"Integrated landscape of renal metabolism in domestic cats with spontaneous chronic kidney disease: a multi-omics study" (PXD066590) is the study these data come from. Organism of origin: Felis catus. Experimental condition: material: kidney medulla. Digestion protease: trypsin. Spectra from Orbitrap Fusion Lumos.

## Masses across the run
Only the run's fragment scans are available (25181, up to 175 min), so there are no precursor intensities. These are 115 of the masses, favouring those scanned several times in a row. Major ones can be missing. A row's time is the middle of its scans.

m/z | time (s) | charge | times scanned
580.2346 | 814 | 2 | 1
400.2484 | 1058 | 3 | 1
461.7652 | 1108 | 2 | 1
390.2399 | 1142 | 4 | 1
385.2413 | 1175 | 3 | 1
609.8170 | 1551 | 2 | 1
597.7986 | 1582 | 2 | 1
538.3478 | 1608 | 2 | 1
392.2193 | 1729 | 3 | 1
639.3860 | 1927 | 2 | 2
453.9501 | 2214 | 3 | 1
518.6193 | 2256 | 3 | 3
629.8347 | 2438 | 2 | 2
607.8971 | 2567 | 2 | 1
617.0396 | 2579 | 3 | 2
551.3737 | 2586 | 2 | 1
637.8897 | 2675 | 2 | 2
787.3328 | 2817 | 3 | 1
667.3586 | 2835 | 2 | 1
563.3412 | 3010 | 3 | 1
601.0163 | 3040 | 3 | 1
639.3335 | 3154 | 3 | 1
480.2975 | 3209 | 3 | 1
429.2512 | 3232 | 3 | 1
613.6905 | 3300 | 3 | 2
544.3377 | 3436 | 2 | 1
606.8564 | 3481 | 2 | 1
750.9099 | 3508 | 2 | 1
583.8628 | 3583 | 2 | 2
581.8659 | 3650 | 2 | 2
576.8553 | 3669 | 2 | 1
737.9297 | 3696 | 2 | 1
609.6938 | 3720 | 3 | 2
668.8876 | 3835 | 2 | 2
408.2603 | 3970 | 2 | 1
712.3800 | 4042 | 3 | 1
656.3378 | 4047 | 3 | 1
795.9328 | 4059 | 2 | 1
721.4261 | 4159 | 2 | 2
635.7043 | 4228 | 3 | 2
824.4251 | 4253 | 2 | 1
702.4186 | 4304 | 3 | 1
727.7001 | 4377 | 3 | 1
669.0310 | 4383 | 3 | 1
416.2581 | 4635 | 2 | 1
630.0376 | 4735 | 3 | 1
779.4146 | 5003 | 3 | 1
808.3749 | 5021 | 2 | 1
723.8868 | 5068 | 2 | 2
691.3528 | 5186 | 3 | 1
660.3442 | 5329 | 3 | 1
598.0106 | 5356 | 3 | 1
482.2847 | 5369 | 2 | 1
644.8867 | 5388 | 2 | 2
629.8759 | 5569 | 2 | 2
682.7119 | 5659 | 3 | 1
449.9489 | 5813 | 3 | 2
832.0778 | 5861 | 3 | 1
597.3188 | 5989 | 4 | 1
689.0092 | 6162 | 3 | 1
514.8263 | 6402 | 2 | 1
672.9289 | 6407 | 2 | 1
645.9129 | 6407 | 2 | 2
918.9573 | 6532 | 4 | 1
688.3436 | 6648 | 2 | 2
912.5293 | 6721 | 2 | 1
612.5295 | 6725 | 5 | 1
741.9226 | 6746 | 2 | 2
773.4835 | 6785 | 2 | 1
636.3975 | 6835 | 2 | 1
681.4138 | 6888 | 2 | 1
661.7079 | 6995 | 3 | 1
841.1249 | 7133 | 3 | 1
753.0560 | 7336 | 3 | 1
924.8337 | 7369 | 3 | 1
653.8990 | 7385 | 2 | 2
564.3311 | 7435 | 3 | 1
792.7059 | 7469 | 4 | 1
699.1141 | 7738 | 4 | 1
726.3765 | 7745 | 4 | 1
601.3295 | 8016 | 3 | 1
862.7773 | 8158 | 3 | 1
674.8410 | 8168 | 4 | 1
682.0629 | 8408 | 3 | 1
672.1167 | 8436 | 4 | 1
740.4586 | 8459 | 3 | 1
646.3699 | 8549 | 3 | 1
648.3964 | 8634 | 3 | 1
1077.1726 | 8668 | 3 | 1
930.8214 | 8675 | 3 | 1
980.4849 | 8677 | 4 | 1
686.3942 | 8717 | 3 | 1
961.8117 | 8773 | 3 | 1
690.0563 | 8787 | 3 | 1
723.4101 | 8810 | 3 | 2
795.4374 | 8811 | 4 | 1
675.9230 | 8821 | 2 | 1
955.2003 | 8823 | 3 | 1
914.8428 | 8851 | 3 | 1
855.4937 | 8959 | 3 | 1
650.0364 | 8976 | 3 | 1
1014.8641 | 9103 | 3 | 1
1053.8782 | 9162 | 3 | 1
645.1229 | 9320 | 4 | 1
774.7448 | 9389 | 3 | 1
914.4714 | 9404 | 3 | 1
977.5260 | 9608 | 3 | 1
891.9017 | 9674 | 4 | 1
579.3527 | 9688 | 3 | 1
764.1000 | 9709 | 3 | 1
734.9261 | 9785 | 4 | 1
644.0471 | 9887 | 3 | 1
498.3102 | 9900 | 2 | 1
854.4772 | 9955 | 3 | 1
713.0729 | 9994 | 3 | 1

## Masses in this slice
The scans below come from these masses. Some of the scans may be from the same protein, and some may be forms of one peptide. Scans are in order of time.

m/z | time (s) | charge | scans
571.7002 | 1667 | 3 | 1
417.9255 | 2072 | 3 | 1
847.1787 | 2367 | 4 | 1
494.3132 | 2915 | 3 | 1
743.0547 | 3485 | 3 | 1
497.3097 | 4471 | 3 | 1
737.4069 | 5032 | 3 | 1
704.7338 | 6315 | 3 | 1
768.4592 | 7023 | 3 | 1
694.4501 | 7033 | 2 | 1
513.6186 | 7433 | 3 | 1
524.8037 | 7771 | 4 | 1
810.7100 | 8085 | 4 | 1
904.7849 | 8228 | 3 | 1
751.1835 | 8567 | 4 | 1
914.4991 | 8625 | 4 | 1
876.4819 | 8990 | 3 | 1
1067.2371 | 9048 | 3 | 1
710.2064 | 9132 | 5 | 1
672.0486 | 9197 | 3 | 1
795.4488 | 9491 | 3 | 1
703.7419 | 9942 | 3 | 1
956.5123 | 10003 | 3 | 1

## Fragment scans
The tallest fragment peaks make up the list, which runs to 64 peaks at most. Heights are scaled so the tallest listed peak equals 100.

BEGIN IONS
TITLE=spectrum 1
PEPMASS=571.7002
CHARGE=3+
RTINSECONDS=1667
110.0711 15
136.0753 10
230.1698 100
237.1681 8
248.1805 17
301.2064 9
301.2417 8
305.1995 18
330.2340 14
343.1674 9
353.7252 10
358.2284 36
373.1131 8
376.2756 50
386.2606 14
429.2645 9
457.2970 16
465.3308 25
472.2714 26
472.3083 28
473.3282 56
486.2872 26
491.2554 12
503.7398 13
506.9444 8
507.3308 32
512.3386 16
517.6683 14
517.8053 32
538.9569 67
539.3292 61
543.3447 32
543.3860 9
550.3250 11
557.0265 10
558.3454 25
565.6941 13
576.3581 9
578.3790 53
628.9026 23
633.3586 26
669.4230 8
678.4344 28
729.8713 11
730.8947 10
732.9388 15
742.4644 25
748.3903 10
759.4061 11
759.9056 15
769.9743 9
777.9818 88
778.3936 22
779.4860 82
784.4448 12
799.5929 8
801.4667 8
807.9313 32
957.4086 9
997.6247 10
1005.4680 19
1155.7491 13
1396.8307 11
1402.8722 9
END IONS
Ranked matches: {"[+229.1629]-QVTPEK[+229.1629]PVK[+229.1629]": 0.80, "[+229.1629]-QVTPEK[+229.1629]VPK[+229.1629]": 0.20}
From: Activated RNA polymerase II transcriptional coactivator p15 (FBXO28, A0ABI7YI93), if the peptide is right
Identified fragments, taking the likeliest candidate: y1 = 376.2756; y4^2+ = 465.3308; y6 = 1155.7491; y6^2+ = 578.3790; y7^2+ = 628.9026; y8^2+ = 678.4344; b1 = 358.2284; b2 = 457.2970; b3 = 558.3454; b5 = 784.4448; a1 = 330.2340; precursor-18^3+ = 565.6941; tag ion = 230.1698

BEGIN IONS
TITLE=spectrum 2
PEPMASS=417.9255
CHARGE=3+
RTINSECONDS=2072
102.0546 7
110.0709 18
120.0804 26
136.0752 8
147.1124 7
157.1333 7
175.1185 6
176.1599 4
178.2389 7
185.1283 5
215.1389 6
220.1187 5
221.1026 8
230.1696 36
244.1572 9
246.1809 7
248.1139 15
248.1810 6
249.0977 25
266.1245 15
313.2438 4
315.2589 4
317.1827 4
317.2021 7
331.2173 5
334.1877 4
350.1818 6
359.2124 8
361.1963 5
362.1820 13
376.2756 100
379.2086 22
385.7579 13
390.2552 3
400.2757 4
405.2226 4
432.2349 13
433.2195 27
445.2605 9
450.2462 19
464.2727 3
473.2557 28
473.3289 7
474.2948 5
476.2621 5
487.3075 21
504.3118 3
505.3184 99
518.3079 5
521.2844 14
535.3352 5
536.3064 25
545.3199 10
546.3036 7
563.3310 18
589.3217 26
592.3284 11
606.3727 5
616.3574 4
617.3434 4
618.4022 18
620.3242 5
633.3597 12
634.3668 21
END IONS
Ranked matches: {"QHIALALEK[+229.1629]": 0.99}
From: MICOS complex subunit MIC60 (IMMT, A0ABI7VZU1)
Identified fragments: y1 = 376.2756; y2 = 505.3184; y3 = 618.4022; b2 = 266.1245; b3 = 379.2086; b4 = 450.2462; b5 = 563.3310; b6 = 634.3668; y2-18 = 487.3075; y2-18^2+ = 244.1572; b2-18 = 248.1139; b2-17 = 249.0977; b3-18 = 361.1963; b3-17 = 362.1820; b4-18 = 432.2349; b4-17 = 433.2195; b5-18 = 545.3199; b5-17 = 546.3036; b6-18 = 616.3574; b6-17 = 617.3434; a5 = 535.3352; a6 = 606.3727; internal IA-28 = 157.1333; internal IA = 185.1283; E immonium = 102.0546; H immonium = 110.0709; tag ion = 230.1696

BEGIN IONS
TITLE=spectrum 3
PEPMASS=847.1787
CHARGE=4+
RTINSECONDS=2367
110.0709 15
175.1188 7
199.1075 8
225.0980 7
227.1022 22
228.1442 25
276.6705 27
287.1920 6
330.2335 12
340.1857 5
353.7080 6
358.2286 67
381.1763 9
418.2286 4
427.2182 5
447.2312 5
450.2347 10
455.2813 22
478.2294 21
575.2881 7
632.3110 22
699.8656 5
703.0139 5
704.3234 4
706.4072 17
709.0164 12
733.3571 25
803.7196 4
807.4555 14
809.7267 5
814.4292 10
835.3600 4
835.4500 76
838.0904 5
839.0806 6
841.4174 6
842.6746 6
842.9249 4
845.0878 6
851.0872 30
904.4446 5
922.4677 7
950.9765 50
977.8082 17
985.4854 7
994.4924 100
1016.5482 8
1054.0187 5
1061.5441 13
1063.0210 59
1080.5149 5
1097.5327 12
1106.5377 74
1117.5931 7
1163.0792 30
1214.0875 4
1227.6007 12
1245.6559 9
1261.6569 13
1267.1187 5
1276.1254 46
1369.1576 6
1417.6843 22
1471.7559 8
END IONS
Ranked matches: {"[+229.1629]-GAPPPGEPELSHSGSERPEQTGLLTGGASGGAR": 0.99}
From: Ig-like domain-containing protein (BCAM, A0ABI7Y6U1)
Identified fragments: y1 = 175.1188; y5 = 447.2312; y7 = 575.2881; y8 = 632.3110; y9 = 733.3571; y12 = 1016.5482; y13 = 1117.5931; y14 = 1245.6559; y16 = 1471.7559; y17^2+ = 814.4292; y19^2+ = 922.4677; y20^2+ = 950.9765; y21^2+ = 994.4924; y22^2+ = 1063.0210; y22^3+ = 709.0164; y23^2+ = 1106.5377; y24^2+ = 1163.0792; y25^2+ = 1227.6007; y26^2+ = 1276.1254; y26^3+ = 851.0872; y28^2+ = 1369.1576; y29^2+ = 1417.6843; y30^3+ = 977.8082; b1 = 287.1920; b2 = 358.2286; b3 = 455.2813; b6 = 706.4072; b7 = 835.4500; b9 = 1061.5441; b11 = 1261.6569; b12^2+ = 699.8656; b22^2+ = 1214.0875; b22^3+ = 809.7267; y2-18 = 228.1442; y21-18^2+ = 985.4854; y22-18^2+ = 1054.0187; y23-18^2+ = 1097.5327; y26-18^2+ = 1267.1187; a2 = 330.2335; a7 = 807.4555; precursor-18^4+ = 842.6746; precursor-17^4+ = 842.9249; internal EP-28 = 199.1075; internal SH = 225.0980; internal EP = 227.1022; internal PEL = 340.1857; internal PPGE = 381.1763; internal PELS = 427.2182; internal PPPGE = 478.2294; H immonium = 110.0709

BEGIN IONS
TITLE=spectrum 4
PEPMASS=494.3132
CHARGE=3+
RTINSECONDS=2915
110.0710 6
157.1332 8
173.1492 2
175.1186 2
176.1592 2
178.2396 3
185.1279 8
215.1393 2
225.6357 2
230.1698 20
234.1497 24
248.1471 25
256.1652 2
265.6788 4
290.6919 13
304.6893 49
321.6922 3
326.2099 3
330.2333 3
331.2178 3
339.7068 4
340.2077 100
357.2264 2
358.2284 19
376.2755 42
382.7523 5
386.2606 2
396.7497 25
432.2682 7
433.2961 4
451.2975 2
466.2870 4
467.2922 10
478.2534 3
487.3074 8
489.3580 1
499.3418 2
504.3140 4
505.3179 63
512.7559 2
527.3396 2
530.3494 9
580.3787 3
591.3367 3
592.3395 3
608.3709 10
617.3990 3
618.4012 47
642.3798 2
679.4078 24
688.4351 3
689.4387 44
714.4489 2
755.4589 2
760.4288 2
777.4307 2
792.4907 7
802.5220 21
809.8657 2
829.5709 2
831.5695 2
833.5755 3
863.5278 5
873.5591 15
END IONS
Compared with scan 2, the neutral mass is about 229.16 Da heavier. Recurring here: scan 2's y1, y2 and y3. Shifted by that mass: scan 2's b3 to 608.3709, b4 to 679.4078, b5 to 792.4907, b6 to 863.5278.
Ranked matches: {"[+229.1629]-QHIALALEK[+229.1629]": 0.99}
From: MICOS complex subunit MIC60 (IMMT, A0ABI7VZU1)
Identified fragments: y1 = 376.2755; y2 = 505.3179; y3 = 618.4012; y4 = 689.4387; y5 = 802.5220; y6 = 873.5591; b1 = 358.2284; b2^2+ = 248.1471; b3 = 608.3709; b3^2+ = 304.6893; b4 = 679.4078; b4^2+ = 340.2077; b5 = 792.4907; b5^2+ = 396.7497; b6 = 863.5278; b6^2+ = 432.2682; y2-18 = 487.3074; a1 = 330.2333; a2 = 467.2922; a3 = 580.3787; internal IA-28 = 157.1332; internal IA = 185.1279; internal ALA = 256.1652; H immonium = 110.0710; tag ion = 230.1698

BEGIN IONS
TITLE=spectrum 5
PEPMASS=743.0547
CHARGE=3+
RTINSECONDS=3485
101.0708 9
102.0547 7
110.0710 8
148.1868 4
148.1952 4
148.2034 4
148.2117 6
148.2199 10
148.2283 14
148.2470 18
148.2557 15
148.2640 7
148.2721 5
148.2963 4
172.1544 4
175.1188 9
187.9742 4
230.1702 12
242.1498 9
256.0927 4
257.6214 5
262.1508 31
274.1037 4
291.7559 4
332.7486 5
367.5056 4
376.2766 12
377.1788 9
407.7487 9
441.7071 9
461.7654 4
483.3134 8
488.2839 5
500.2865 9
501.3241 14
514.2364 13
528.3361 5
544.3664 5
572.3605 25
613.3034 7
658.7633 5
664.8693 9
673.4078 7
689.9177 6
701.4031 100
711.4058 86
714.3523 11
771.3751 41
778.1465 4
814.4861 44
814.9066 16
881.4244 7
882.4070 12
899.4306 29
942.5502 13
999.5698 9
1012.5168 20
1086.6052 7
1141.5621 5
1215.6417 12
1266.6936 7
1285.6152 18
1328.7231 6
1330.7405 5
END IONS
Ranked matches: {"[+229.1629]-LASAELQGSELQGTVHDSR": 0.99}
From: Ig-like domain-containing protein (BCAM, A0ABI7Y6U1)
Identified fragments: y1 = 175.1188; y2 = 262.1508; y3 = 377.1788; y4 = 514.2364; y4^2+ = 257.6214; y5 = 613.3034; y6 = 714.3523; y7 = 771.3751; y8 = 899.4306; y9 = 1012.5168; y10 = 1141.5621; y12 = 1285.6152; b3 = 501.3241; b4 = 572.3605; b5 = 701.4031; b6 = 814.4861; b7 = 942.5502; b8 = 999.5698; b9 = 1086.6052; b10 = 1215.6417; b11 = 1328.7231; y8-18 = 881.4244; y8-17 = 882.4070; y8-17^2+ = 441.7071; b3-18 = 483.3134; a4 = 544.3664; a5 = 673.4078; internal LQ = 242.1498; internal GSE-18 = 256.0927; internal GSE = 274.1037; Q immonium = 101.0708; E immonium = 102.0547; H immonium = 110.0710; tag ion = 230.1702

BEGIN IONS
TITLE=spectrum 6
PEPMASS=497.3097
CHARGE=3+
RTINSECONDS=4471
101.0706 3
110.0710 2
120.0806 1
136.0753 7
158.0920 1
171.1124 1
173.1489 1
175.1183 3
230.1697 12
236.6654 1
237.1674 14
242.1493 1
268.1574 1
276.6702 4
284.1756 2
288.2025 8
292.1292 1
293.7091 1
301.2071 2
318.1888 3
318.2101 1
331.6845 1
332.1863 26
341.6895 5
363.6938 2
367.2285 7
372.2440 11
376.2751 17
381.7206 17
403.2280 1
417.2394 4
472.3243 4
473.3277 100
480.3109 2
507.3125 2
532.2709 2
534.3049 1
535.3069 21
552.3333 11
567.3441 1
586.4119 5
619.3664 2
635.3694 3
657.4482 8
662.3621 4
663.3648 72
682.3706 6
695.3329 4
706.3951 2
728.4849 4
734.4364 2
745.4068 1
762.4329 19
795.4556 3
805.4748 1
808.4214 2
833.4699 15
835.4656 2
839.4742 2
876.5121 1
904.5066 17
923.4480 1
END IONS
Ranked matches: {"[+229.1629]-AAYQVAALPK[+229.1629]": 0.99}
From: 2-iminobutanoate/2-iminopropanoate deaminase (A0ABI7YKF6)
Identified fragments: y1 = 376.2751; y2 = 473.3277; y2^2+ = 237.1674; y3 = 586.4119; y3^2+ = 293.7091; y4 = 657.4482; y5 = 728.4849; b1 = 301.2071; b2 = 372.2440; b3 = 535.3069; b4 = 663.3648; b5 = 762.4329; b6 = 833.4699; b7 = 904.5066; b5-17 = 745.4068; a3 = 507.3125; a4 = 635.3694; a5 = 734.4364; a6 = 805.4748; a7 = 876.5121; internal VA = 171.1124; internal VAA = 242.1493; internal YQ = 292.1292; Q immonium = 101.0706; Y immonium = 136.0753; tag ion = 230.1697

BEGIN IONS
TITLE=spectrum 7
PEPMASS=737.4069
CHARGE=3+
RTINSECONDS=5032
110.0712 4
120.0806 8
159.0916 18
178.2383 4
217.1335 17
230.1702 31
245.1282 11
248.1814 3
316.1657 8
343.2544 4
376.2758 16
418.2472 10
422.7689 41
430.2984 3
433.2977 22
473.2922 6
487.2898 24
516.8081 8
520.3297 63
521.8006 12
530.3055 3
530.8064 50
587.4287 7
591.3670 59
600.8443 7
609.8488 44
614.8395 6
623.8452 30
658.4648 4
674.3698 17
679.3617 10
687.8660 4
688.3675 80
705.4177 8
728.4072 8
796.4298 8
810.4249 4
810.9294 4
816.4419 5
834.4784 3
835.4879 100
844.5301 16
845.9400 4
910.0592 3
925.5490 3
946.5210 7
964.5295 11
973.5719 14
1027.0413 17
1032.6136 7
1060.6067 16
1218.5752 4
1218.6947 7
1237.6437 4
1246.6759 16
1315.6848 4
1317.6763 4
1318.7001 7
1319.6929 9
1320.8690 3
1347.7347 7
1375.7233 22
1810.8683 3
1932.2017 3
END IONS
Ranked matches: {"[+229.1629]-K[+229.1629]AADESWEPFASGK[+229.1629]": 0.99}
From: Transthyretin (TTR, M3WEV9)
Identified fragments: y1 = 376.2758; y2 = 433.2977; y3 = 520.3297; y4 = 591.3670; y6 = 835.4879; y6^2+ = 418.2472; y7 = 964.5295; y9 = 1237.6437; b1 = 587.4287; b2 = 658.4648; b4 = 844.5301; b4^2+ = 422.7689; b5 = 973.5719; b5^2+ = 487.2898; b6 = 1060.6067; b6^2+ = 530.8064; b7 = 1246.6759; b7^2+ = 623.8452; b8 = 1375.7233; b8^2+ = 688.3675; b10^2+ = 810.4249; b11^2+ = 845.9400; y7-18 = 946.5210; b6-18^2+ = 521.8006; b7-18^2+ = 614.8395; b8-18^2+ = 679.3617; a6 = 1032.6136; a7 = 1218.6947; a8 = 1347.7347; internal PF-28 = 217.1335; internal PF = 245.1282; internal PFA = 316.1657; F immonium = 120.0806; W immonium = 159.0916; tag ion = 230.1702; b10^2+ M+1 = 810.9294

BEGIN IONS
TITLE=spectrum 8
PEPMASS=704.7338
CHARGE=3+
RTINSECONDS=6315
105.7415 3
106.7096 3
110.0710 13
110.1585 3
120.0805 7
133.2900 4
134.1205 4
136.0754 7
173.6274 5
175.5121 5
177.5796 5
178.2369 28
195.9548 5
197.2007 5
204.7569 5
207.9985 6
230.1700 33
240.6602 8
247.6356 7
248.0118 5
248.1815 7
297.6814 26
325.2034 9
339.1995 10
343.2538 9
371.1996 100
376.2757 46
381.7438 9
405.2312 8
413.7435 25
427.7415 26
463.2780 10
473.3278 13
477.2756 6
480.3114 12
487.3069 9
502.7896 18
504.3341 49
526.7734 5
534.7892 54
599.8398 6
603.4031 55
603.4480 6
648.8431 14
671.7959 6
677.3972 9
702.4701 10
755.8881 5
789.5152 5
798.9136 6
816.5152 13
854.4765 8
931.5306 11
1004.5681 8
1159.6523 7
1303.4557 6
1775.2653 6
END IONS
Ranked matches: {"[+229.1629]-LHNM[+15.9949]IVDLDNVVQK[+229.1629]": 0.99}
From: MICOS complex subunit MIC60 (IMMT, A0ABI7VZU1)
Identified fragments: y1 = 376.2757; y2 = 504.3341; y3 = 603.4031; y4 = 702.4701; y5 = 816.5152; y8 = 1159.6523; b1 = 343.2538; b2 = 480.3114; b2^2+ = 240.6602; b3^2+ = 297.6814; b4^2+ = 371.1996; b5 = 854.4765; b5^2+ = 427.7415; b6^2+ = 477.2756; b7^2+ = 534.7892; b9^2+ = 648.8431; y2-17 = 487.3069; y10-18^2+ = 677.3972; b7-64 = 1004.5681; H immonium = 110.0710; tag ion = 230.1700

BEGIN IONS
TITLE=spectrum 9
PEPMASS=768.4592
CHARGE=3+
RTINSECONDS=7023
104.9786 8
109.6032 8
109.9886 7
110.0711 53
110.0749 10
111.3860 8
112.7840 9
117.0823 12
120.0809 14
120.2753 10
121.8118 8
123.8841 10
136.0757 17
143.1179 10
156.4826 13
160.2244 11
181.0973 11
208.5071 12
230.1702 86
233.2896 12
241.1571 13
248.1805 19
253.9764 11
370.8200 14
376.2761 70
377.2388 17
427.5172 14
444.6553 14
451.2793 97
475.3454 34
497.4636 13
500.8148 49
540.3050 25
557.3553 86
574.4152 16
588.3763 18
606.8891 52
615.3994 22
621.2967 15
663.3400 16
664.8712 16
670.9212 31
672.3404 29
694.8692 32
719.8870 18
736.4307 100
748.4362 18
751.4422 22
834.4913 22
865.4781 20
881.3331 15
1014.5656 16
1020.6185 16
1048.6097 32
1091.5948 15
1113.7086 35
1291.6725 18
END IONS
Ranked matches: {"[+229.1629]-K[+229.1629]AQDVLVQEMEVVK[+229.1629]": 0.99}
From: Cell division cycle 5 like (CDC5L, A0ABI7YMY0)
Identified fragments: y1 = 376.2761; y2 = 475.3454; y3 = 574.4152; y5 = 834.4913; y7 = 1091.5948; b4^2+ = 451.2793; b5^2+ = 500.8148; b6 = 1113.7086; b6^2+ = 557.3553; b7^2+ = 606.8891; b8^2+ = 670.9212; b11^2+ = 865.4781; tag ion = 230.1702

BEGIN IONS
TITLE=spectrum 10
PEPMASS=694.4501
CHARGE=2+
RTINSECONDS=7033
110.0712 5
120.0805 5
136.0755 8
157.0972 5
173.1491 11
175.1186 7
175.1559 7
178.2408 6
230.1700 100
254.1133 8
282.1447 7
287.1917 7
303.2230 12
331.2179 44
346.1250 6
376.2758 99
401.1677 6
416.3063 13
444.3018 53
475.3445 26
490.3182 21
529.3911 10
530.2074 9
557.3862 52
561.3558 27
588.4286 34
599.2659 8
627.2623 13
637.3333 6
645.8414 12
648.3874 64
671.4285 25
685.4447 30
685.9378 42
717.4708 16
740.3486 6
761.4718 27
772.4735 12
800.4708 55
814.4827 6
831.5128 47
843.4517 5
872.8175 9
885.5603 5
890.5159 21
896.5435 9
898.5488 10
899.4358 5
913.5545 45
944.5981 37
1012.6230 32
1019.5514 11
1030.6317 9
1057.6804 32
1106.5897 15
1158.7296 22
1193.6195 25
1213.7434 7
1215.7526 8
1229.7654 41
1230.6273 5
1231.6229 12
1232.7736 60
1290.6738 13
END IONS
Ranked matches: {"[+229.1629]-LTIQDLVK[+229.1629]": 0.60, "[+229.1629]-LITQDLVK[+229.1629]": 0.10}
Identified fragments, taking the likeliest candidate: y1 = 376.2758; y2 = 475.3445; y3 = 588.4286; y5 = 831.5128; y6 = 944.5981; b2 = 444.3018; b3 = 557.3862; b4 = 685.4447; b5 = 800.4708; b6 = 913.5545; b7 = 1012.6230; y5-17 = 814.4827; a2 = 416.3063; a3 = 529.3911; a5 = 772.4735; a6 = 885.5603; precursor-17^2+ = 685.9378; tag ion = 230.1700

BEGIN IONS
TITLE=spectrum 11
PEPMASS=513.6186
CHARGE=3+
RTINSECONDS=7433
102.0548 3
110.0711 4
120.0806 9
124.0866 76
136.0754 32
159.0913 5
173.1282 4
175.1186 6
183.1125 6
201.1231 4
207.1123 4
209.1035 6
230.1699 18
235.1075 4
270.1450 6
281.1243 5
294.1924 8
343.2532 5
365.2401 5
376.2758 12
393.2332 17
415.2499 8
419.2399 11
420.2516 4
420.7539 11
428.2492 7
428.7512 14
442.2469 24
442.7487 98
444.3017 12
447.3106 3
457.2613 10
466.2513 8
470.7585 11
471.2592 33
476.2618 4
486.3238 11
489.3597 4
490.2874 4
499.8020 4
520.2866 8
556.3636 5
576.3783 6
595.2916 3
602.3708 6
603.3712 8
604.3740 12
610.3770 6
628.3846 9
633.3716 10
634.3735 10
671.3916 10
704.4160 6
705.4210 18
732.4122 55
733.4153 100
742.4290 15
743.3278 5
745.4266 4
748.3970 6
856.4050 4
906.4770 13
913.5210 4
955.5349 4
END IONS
Ranked matches: {"[+229.1629]-LTPSYDLTPFR": 0.90}
From: FAD dependent oxidoreductase domain-containing protein (PIPOX, A0ABI8ALK1)
Identified fragments: y1 = 175.1186; y3 = 419.2399; y4 = 520.2866; y5 = 633.3716; y6 = 748.3970; b1 = 343.2532; b2 = 444.3017; b4 = 628.3846; b6 = 906.4770; b4-18 = 610.3770; F immonium = 120.0806; Y immonium = 136.0754; tag ion = 230.1699

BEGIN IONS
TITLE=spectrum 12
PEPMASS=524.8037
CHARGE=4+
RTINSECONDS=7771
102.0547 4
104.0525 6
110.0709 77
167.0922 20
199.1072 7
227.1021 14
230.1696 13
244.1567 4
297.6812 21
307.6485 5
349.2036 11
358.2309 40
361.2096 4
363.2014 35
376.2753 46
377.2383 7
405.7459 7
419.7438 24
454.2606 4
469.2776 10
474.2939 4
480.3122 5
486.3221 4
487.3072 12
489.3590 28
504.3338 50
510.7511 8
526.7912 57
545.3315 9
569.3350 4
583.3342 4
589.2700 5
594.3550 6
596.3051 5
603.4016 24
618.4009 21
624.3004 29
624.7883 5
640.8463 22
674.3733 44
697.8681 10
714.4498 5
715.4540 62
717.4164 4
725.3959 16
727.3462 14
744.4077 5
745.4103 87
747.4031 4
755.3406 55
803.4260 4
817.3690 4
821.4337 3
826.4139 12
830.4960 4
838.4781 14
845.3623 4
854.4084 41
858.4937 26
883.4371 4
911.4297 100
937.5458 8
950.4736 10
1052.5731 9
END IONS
Compared with scan 8, this peptide measures about 15.99 Da lighter. Recurring here: that scan's b2, b3^2+, y1, y2 and y3. Shifted by that mass, divided by the ion's charge: that scan's b4^2+ to 363.2014, b5 to 838.4781, b5^2+ to 419.7438, b6^2+ to 469.2776, b7^2+ to 526.7912.
Ranked matches: {"[+229.1629]-LHNMIVDLDNVVQK[+229.1629]": 0.99}
From: MICOS complex subunit MIC60 (IMMT, A0ABI7VZU1)
Identified fragments: y1 = 376.2753; y2 = 504.3338; y3 = 603.4016; b2 = 480.3122; b3 = 594.3550; b3^2+ = 297.6812; b4 = 725.3959; b4^2+ = 363.2014; b5 = 838.4781; b5^2+ = 419.7438; b6 = 937.5458; b6^2+ = 469.2776; b7 = 1052.5731; b7^2+ = 526.7912; b8^2+ = 583.3342; b9^2+ = 640.8463; b10^2+ = 697.8681; b11^2+ = 747.4031; y2-18 = 486.3221; y2-17 = 487.3072; y2-17^2+ = 244.1567; M immonium = 104.0525; H immonium = 110.0709; tag ion = 230.1696
Likely co-fragmented peptide: [+229.1629]-MIAEALPELK[+229.1629], charge 3, m/z 524.99; its peaks: b2 = 474.2939; y2 = 489.3590; b3 = 545.3315; y3 = 618.4009; b4 = 674.3733; y4 = 715.4540; b5 = 745.4103; b6 = 858.4937

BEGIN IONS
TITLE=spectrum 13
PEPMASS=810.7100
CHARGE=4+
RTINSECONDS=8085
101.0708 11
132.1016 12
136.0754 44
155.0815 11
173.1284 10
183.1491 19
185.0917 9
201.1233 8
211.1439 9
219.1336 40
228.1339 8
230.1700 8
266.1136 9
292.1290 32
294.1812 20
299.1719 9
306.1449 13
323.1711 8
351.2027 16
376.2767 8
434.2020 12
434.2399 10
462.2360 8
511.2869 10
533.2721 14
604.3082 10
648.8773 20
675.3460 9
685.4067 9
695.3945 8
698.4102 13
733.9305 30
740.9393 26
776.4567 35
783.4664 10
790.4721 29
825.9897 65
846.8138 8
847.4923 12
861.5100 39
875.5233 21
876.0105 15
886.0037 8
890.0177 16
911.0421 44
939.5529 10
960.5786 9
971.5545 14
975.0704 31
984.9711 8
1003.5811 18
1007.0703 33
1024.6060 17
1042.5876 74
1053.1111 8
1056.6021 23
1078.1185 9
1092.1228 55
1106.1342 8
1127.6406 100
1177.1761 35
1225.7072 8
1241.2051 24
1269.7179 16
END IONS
Ranked matches: {"AAYQVAALPK[+229.1629]GSRVEIEAVAVQGPLTTASL": 0.99}
From: 2-iminobutanoate/2-iminopropanoate deaminase (A0ABI7YKF6)
Identified fragments: y1 = 132.1016; y2 = 219.1336; b3 = 306.1449; b4 = 434.2020; b5 = 533.2721; b6 = 604.3082; b7 = 675.3460; b15^2+ = 886.0037; b17^2+ = 1007.0703; b18^2+ = 1042.5876; b18^3+ = 695.3945; b19^2+ = 1092.1228; b20^2+ = 1127.6406; b21^2+ = 1177.1761; b22^2+ = 1241.2051; b23^2+ = 1269.7179; b23^3+ = 846.8138; y2-18 = 201.1233; b10-17 = 1225.7072; internal GP = 155.0815; internal LP-28 = 183.1491; internal LP = 211.1439; internal QV = 228.1339; internal YQ = 292.1290; internal QVA = 299.1719; internal AYQV = 462.2360; Q immonium = 101.0708; Y immonium = 136.0754; tag ion = 230.1700

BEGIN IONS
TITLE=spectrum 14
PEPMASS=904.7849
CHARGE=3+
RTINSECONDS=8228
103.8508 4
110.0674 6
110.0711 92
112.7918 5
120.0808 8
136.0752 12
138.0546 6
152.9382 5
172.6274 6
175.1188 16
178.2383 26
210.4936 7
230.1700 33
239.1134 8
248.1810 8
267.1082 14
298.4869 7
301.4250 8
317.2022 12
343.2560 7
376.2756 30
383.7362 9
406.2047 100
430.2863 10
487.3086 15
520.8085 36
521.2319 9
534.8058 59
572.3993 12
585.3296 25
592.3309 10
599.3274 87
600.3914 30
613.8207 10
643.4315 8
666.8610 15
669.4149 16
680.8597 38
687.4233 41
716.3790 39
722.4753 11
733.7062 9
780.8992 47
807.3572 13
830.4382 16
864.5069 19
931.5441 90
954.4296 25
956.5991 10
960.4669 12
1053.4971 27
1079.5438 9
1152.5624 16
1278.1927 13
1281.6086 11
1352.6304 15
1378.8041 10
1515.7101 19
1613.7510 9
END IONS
Ranked matches: {"[+229.1629]-SLGISPFHEYAEVVFTANN[+0.9840]SGSR": 0.98}
From: Transthyretin (TTR, M3WEV9)
Identified fragments: y1 = 175.1188; y4 = 406.2047; y5 = 521.2319; y8 = 807.3572; y9 = 954.4296; y10 = 1053.4971; y11 = 1152.5624; y12 = 1281.6086; y14 = 1515.7101; b1 = 317.2022; b2 = 430.2863; b3 = 487.3086; b4 = 600.3914; b5 = 687.4233; b7 = 931.5441; b8^2+ = 534.8058; b9^2+ = 599.3274; b10^2+ = 680.8597; b11^2+ = 716.3790; b12^2+ = 780.8992; b13^2+ = 830.4382; b5-18 = 669.4149; a4 = 572.3993; internal HE-28 = 239.1134; internal HE = 267.1082; H immonium = 110.0711; F immonium = 120.0808; Y immonium = 136.0752; tag ion = 230.1700

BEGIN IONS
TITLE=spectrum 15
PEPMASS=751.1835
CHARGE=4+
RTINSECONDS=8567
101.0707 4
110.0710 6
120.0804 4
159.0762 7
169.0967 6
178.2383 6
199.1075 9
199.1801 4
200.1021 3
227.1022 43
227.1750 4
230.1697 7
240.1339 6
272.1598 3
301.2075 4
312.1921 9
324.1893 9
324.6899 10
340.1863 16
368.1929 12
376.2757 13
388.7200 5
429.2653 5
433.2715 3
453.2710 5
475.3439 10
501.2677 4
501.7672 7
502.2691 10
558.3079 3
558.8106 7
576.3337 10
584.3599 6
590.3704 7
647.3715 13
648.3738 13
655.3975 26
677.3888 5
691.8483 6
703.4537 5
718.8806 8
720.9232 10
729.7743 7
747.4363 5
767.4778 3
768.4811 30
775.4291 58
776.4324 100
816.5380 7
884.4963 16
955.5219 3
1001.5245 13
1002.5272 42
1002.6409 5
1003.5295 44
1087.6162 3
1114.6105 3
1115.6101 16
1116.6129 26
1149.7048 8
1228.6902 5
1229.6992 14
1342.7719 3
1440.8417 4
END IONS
Ranked matches: {"[+229.1629]-APSVALPAAQVPTEPGHFSVLLDVK[+229.1629]": 0.99}
From: SHSP domain-containing protein (HSPB6, A0ABI7X2P6)
Identified fragments: y1 = 376.2757; y2 = 475.3439; y3 = 590.3704; y4 = 703.4537; y5 = 816.5380; y7 = 1002.6409; y8 = 1149.7048; y11 = 1440.8417; y11^2+ = 720.9232; y14^2+ = 884.4963; b1 = 301.2075; b4 = 584.3599; b5 = 655.3975; b6 = 768.4811; y12-18^2+ = 776.4324; internal PAA = 240.1339; internal PAAQ = 368.1929; Q immonium = 101.0707; H immonium = 110.0710; F immonium = 120.0804; tag ion = 230.1697

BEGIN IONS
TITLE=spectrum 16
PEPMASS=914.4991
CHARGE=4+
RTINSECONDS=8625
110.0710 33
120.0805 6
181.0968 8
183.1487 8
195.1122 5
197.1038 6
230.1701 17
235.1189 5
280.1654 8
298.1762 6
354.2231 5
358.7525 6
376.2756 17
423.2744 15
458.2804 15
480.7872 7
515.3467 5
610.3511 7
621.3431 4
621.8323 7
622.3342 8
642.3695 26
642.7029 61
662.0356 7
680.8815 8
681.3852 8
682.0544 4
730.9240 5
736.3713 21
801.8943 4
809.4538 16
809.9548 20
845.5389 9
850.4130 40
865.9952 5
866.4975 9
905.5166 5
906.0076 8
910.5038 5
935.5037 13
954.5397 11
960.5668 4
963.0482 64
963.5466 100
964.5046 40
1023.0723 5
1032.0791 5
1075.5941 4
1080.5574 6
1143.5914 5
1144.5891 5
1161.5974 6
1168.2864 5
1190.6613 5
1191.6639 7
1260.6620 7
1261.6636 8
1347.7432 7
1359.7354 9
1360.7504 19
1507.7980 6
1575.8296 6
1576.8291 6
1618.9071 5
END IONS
Ranked matches: {"[+229.1629]-LDYDNIPTVVFSHPPIGTVGLTEDEAIRK[+229.1629]": 0.99}
From: Glutathione-disulfide reductase (A0ABI7YTM7)
Identified fragments: y1 = 376.2756; y4^2+ = 358.7525; y5 = 845.5389; y5^2+ = 423.2744; y6 = 960.5668; y6^2+ = 480.7872; y8 = 1190.6613; y10 = 1360.7504; y10^2+ = 680.8815; y13^2+ = 809.4538; y14^2+ = 865.9952; y16^2+ = 963.0482; y16^3+ = 642.3695; b2 = 458.2804; b3 = 621.3431; b4 = 736.3713; b5 = 850.4130; b8 = 1161.5974; b9 = 1260.6620; b10 = 1359.7354; y2-17 = 515.3467; y15-18^2+ = 905.5166; y15-17^2+ = 906.0076; y16-17^2+ = 954.5397; y17-17^2+ = 1023.0723; b8-18 = 1143.5914; b12-18 = 1575.8296; internal PP = 195.1122; internal HP = 235.1189; internal PTV-18 = 280.1654; internal PTV = 298.1762; H immonium = 110.0710; F immonium = 120.0805; tag ion = 230.1701; y10^2+ M+1 = 681.3852; y13^2+ M+1 = 809.9548; y14^2+ M+1 = 866.4975; y16^2+ M+1 = 963.5466; b8-18 M+1 = 1144.5891; y8 M+1 = 1191.6639; b9 M+1 = 1261.6636; b12-18 M+1 = 1576.8291

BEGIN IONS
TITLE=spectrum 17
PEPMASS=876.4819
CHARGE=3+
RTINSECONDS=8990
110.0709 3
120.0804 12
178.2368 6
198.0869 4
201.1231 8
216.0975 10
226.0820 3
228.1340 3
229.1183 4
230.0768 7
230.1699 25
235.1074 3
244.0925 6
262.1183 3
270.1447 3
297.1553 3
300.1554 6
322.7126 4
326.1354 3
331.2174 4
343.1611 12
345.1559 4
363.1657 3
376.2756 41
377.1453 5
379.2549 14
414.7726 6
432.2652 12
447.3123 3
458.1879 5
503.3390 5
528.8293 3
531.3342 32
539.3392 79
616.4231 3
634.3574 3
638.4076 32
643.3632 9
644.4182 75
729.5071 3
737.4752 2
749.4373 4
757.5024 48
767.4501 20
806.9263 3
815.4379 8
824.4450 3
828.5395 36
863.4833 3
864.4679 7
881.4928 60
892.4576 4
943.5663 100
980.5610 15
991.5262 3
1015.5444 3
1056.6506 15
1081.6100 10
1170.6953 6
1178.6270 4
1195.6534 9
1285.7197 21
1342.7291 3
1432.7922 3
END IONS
Ranked matches: {"[+229.1629]-TTVLLADINDFNTVNEVYK[+229.1629]": 0.99}
From: 2-iminobutanoate/2-iminopropanoate deaminase (A0ABI7YKF6)
Identified fragments: y1 = 376.2756; y2 = 539.3392; y3 = 638.4076; y4 = 767.4501; y5 = 881.4928; y6 = 980.5610; y7 = 1081.6100; y8 = 1195.6534; y9 = 1342.7291; b1 = 331.2174; b2 = 432.2652; b3 = 531.3342; b4 = 644.4182; b5 = 757.5024; b6 = 828.5395; b7 = 943.5663; b8 = 1056.6506; b9 = 1170.6953; b10 = 1285.7197; b11 = 1432.7922; y4-18 = 749.4373; y5-18 = 863.4833; y5-17 = 864.4679; y8-17 = 1178.6270; a3 = 503.3390; a4 = 616.4231; a5 = 729.5071; internal NT-18 = 198.0869; internal TV = 201.1231; internal NT = 216.0975; internal NE-18 = 226.0820; internal IN = 228.1340; internal DI = 229.1183; internal ND = 230.0768; internal NE = 244.0925; internal FN = 262.1183; internal LAD = 300.1554; internal DIN = 343.1611; internal FNT-18 = 345.1559; internal FNT = 363.1657; internal NDF = 377.1453; internal DIND = 458.1879; F immonium = 120.0804; tag ion = 230.1699

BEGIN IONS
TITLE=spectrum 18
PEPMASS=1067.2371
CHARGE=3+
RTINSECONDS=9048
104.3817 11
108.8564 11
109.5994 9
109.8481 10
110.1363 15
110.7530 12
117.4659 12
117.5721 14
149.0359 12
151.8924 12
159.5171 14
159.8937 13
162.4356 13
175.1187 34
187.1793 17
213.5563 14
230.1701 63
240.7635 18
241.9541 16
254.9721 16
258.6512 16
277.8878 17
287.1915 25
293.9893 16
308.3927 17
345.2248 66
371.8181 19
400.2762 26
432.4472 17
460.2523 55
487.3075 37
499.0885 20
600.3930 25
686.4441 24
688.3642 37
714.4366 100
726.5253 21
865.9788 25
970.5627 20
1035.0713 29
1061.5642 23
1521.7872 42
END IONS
Ranked matches: {"[+229.1629]-GISLNPEQWSQLK[+229.1629]EQISDIDDAVR": 0.99}
From: Activated RNA polymerase II transcriptional coactivator p15 (FBXO28, A0ABI7YI93)
Identified fragments: y1 = 175.1187; y3 = 345.2248; y4 = 460.2523; y6 = 688.3642; y13^2+ = 865.9788; b1 = 287.1915; b2 = 400.2762; b3 = 487.3075; b4 = 600.3930; b5 = 714.4366; b13^2+ = 970.5627; b14^2+ = 1035.0713; a5 = 686.4441; precursor-17^3+ = 1061.5642; tag ion = 230.1701

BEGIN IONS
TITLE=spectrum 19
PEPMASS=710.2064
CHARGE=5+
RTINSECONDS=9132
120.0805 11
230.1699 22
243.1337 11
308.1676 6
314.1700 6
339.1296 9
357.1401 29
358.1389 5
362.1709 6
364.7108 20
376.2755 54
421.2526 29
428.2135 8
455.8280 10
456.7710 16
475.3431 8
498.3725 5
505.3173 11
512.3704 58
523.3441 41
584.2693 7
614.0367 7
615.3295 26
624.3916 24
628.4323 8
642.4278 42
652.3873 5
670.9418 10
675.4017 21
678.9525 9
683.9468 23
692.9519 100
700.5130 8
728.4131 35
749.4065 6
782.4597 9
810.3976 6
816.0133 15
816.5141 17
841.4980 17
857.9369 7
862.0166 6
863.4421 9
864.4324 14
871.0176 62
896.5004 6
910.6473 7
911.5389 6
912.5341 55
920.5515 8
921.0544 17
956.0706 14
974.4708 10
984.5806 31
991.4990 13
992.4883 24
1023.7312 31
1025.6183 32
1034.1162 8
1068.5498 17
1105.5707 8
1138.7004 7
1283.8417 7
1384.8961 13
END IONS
Ranked matches: {"[+229.1629]-IK[+229.1629]PLLPYTPGSDVAGVIEAVGDNASTFK[+229.1629]": 0.99}
From: Enoyl reductase (ER) domain-containing protein (CRYZ, A0ABI7XTE9)
Identified fragments: y1 = 376.2755; y2 = 523.3441; y3 = 624.3916; y5 = 782.4597; y6 = 896.5004; y8 = 1068.5498; b2 = 700.5130; b4 = 910.6473; b4^2+ = 455.8280; b5 = 1023.7312; b5^2+ = 512.3704; b7 = 1283.8417; b7^2+ = 642.4278; b8 = 1384.8961; b8^2+ = 692.9519; b12^2+ = 871.0176; b13^2+ = 920.5515; b14^2+ = 956.0706; b15^2+ = 984.5806; b16^2+ = 1034.1162; b8-18^2+ = 683.9468; b12-18^2+ = 862.0166; b13-18^2+ = 911.5389; internal IE = 243.1337; internal IEA = 314.1700; internal PGSD = 357.1401; internal PYT = 362.1709; F immonium = 120.0805; tag ion = 230.1699; b13^2+ M+1 = 921.0544

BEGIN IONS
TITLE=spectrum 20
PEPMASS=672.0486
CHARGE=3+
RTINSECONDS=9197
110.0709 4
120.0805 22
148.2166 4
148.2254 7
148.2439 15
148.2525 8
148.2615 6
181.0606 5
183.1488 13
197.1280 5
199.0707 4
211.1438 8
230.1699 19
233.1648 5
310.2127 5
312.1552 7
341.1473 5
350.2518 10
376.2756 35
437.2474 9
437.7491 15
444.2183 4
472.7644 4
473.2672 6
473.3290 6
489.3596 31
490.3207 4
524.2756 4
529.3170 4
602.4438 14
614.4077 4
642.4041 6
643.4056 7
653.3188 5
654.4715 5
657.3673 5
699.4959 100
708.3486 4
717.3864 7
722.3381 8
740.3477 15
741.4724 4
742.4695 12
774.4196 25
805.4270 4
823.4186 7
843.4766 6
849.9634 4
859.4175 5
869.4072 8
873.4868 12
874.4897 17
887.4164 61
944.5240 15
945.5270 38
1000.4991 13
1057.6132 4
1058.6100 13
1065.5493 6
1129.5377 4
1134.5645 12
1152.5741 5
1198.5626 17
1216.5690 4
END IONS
Ranked matches: {"[+229.1629]-M[+15.9949]FESFIESVPLLK[+229.1629]": 0.99}
From: cAMP-dependent protein kinase type II-alpha regulatory subunit (PRKAR2A, A0ABI8AAM4)
Identified fragments: y1 = 376.2756; y2 = 489.3596; y3 = 602.4438; y4 = 699.4959; y4^2+ = 350.2518; b2 = 524.2756; b3 = 653.3188; b4 = 740.3477; b5 = 887.4164; b6 = 1000.4991; b7 = 1129.5377; b8 = 1216.5690; b4-18 = 722.3381; b5-64 = 823.4186; b5-18 = 869.4072; b7-64 = 1065.5493; b8-64 = 1152.5741; b8-18 = 1198.5626; a5 = 859.4175; internal PL-28 = 183.1488; internal VP = 197.1280; internal PL = 211.1438; internal VPL = 310.2127; F immonium = 120.0805; tag ion = 230.1699

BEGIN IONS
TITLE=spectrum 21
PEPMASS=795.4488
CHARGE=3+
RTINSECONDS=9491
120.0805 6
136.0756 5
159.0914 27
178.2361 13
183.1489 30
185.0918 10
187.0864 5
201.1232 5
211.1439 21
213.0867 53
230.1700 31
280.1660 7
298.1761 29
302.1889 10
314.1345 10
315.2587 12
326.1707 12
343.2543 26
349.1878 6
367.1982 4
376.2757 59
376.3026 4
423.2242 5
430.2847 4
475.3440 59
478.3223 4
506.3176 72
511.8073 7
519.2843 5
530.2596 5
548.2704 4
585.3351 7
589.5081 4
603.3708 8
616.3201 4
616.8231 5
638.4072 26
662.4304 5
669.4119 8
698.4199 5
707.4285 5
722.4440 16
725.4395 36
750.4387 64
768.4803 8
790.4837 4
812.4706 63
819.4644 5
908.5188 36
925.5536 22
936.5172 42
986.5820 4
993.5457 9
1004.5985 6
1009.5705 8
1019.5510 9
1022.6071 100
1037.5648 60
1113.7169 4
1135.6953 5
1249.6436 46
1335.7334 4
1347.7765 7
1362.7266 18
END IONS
Ranked matches: {"[+229.1629]-IYPFWTPDIPLSSYVK[+229.1629]": 0.99}
From: Tetratricopeptide repeat protein 38 (TTC38, A0ABI8A2M0)
Identified fragments: y1 = 376.2757; y2 = 475.3440; y3 = 638.4072; y4 = 725.4395; y5 = 812.4706; y6 = 925.5536; y7 = 1022.6071; y7^2+ = 511.8073; y8 = 1135.6953; y10 = 1347.7765; b1 = 343.2543; b2 = 506.3176; b3 = 603.3708; b4 = 750.4387; b5 = 936.5172; b6 = 1037.5648; b8 = 1249.6436; b9 = 1362.7266; y4-18 = 707.4285; y7-18 = 1004.5985; b6-18 = 1019.5510; a1 = 315.2587; a2 = 478.3223; a4 = 722.4440; a5 = 908.5188; a6 = 1009.5705; internal IP-28 = 183.1489; internal PD-28 = 185.0918; internal LS = 201.1232; internal IP = 211.1439; internal PD = 213.0867; internal PLS-18 = 280.1660; internal PLS = 298.1761; internal TPD = 314.1345; internal PDI = 326.1707; internal PDIP = 423.2242; internal PLSSY = 548.2704; F immonium = 120.0805; Y immonium = 136.0756; W immonium = 159.0914; tag ion = 230.1700

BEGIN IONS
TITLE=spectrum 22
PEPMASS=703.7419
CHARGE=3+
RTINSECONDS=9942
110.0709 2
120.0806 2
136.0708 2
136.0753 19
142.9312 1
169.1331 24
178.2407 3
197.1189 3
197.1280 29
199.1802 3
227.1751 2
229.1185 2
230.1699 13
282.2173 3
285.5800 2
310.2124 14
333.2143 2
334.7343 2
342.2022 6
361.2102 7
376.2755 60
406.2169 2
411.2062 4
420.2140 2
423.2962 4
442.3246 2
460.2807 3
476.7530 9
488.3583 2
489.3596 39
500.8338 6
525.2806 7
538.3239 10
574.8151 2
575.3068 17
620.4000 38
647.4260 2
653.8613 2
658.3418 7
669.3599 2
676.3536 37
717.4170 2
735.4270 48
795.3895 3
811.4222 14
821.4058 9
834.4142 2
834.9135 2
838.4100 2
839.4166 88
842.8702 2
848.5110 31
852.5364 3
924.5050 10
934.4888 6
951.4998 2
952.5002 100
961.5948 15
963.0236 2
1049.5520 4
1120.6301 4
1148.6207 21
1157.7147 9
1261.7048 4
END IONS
Ranked matches: {"[+229.1629]-MVDTYLPVILDMIK[+229.1629]": 0.99}
From: Prosaposin (PSAP, A0ABI7YHN0)
Identified fragments: y1 = 376.2755; y2 = 489.3596; y3 = 620.4000; y4 = 735.4270; y5 = 848.5110; y6 = 961.5948; y8 = 1157.7147; b1 = 361.2102; b2 = 460.2807; b3 = 575.3068; b4 = 676.3536; b5 = 839.4166; b6 = 952.5002; b7 = 1049.5520; b8 = 1148.6207; b9 = 1261.7048; y4-18 = 717.4170; b4-18 = 658.3418; b5-18 = 821.4058; b6-18 = 934.4888; a1 = 333.2143; a5 = 811.4222; a6 = 924.5050; a8 = 1120.6301; internal PV-28 = 169.1331; internal PV = 197.1280; internal IL-28 = 199.1802; internal IL = 227.1751; internal LD = 229.1185; internal LPV = 310.2124; internal ILD = 342.2022; internal LPVI = 423.2962; internal PVILD = 538.3239; internal PVILDM = 669.3599; Y immonium = 136.0753; tag ion = 230.1699

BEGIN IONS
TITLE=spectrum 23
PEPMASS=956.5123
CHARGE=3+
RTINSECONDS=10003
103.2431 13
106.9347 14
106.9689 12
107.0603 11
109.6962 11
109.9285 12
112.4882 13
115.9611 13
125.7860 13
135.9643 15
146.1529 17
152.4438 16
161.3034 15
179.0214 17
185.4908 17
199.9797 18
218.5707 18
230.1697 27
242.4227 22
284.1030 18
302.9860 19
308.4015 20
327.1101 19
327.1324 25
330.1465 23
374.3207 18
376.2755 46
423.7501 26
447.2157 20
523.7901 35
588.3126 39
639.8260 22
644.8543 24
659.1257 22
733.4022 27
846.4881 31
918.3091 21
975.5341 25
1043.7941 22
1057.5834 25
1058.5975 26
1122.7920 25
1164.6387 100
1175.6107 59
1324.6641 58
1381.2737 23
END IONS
Ranked matches: {"[+229.1629]-FGEGLLEAELAALC[+57.0215]PATLAPYYLR": 0.90}
From: SHSP domain-containing protein (HSPB6, A0ABI7X2P6)
Identified fragments: y10 = 1164.6387; y11 = 1324.6641; b5 = 733.4022; b6 = 846.4881; b7 = 975.5341; b9 = 1175.6107; tag ion = 230.1697

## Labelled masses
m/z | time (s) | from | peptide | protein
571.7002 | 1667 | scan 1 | [+229.1629]-QVTPEK[+229.1629]PVK[+229.1629] (uncertain) | FBXO28, if the peptide is right
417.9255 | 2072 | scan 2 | QHIALALEK[+229.1629] | IMMT
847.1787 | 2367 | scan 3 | [+229.1629]-GAPPPGEPELSHSGSERPEQTGLLTGGASGGAR | BCAM
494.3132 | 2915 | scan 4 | [+229.1629]-QHIALALEK[+229.1629] | IMMT
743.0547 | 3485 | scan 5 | [+229.1629]-LASAELQGSELQGTVHDSR | BCAM
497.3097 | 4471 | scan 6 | [+229.1629]-AAYQVAALPK[+229.1629] | 2-iminobutanoate/2-iminopropanoate deaminase (A0ABI7YKF6)
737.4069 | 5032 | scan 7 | [+229.1629]-K[+229.1629]AADESWEPFASGK[+229.1629] | TTR
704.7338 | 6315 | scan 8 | [+229.1629]-LHNM[+15.9949]IVDLDNVVQK[+229.1629] | IMMT
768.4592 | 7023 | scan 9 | [+229.1629]-K[+229.1629]AQDVLVQEMEVVK[+229.1629] | CDC5L
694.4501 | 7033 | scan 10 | [+229.1629]-LTIQDLVK[+229.1629] (uncertain) | -
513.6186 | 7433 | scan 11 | [+229.1629]-LTPSYDLTPFR | PIPOX
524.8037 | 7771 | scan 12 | [+229.1629]-LHNMIVDLDNVVQK[+229.1629] | IMMT
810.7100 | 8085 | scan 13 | AAYQVAALPK[+229.1629]GSRVEIEAVAVQGPLTTASL | 2-iminobutanoate/2-iminopropanoate deaminase (A0ABI7YKF6)
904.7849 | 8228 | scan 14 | [+229.1629]-SLGISPFHEYAEVVFTANN[+0.9840]SGSR | TTR
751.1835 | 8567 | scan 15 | [+229.1629]-APSVALPAAQVPTEPGHFSVLLDVK[+229.1629] | HSPB6
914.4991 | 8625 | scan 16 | [+229.1629]-LDYDNIPTVVFSHPPIGTVGLTEDEAIRK[+229.1629] | Glutathione-disulfide reductase (A0ABI7YTM7)
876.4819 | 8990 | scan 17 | [+229.1629]-TTVLLADINDFNTVNEVYK[+229.1629] | 2-iminobutanoate/2-iminopropanoate deaminase (A0ABI7YKF6)
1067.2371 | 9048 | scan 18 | [+229.1629]-GISLNPEQWSQLK[+229.1629]EQISDIDDAVR | FBXO28
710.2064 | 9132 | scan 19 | [+229.1629]-IK[+229.1629]PLLPYTPGSDVAGVIEAVGDNASTFK[+229.1629] | CRYZ
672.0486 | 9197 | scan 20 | [+229.1629]-M[+15.9949]FESFIESVPLLK[+229.1629] | PRKAR2A
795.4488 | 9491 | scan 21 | [+229.1629]-IYPFWTPDIPLSSYVK[+229.1629] | TTC38
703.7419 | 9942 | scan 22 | [+229.1629]-MVDTYLPVILDMIK[+229.1629] | PSAP
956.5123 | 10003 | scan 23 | [+229.1629]-FGEGLLEAELAALC[+57.0215]PATLAPYYLR | HSPB6

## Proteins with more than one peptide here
- Scans 2, 4, 8 and 12: 2 peptides of MICOS complex subunit MIC60 (IMMT, A0ABI7VZU1). These scans cover residues 330-343 and 427-435 of its 757 residues.
- Scans 3 and 5: 2 peptides of Ig-like domain-containing protein (BCAM, A0ABI7Y6U1). These scans cover residues 71-89 and 579-611 of its 621 residues.
- Scans 6, 13 and 17: 3 peptides of 2-iminobutanoate/2-iminopropanoate deaminase (A0ABI7YKF6). These scans cover residues 243-261 and 272-301 of its 301 residues.
- Scans 7 and 14: 2 peptides of Transthyretin (TTR, M3WEV9). These scans cover residues 54-67 and 100-122 of its 146 residues.
- Scans 15 and 23: 2 peptides of SHSP domain-containing protein (HSPB6, A0ABI7X2P6). These scans cover residues 28-76 of its 258 residues.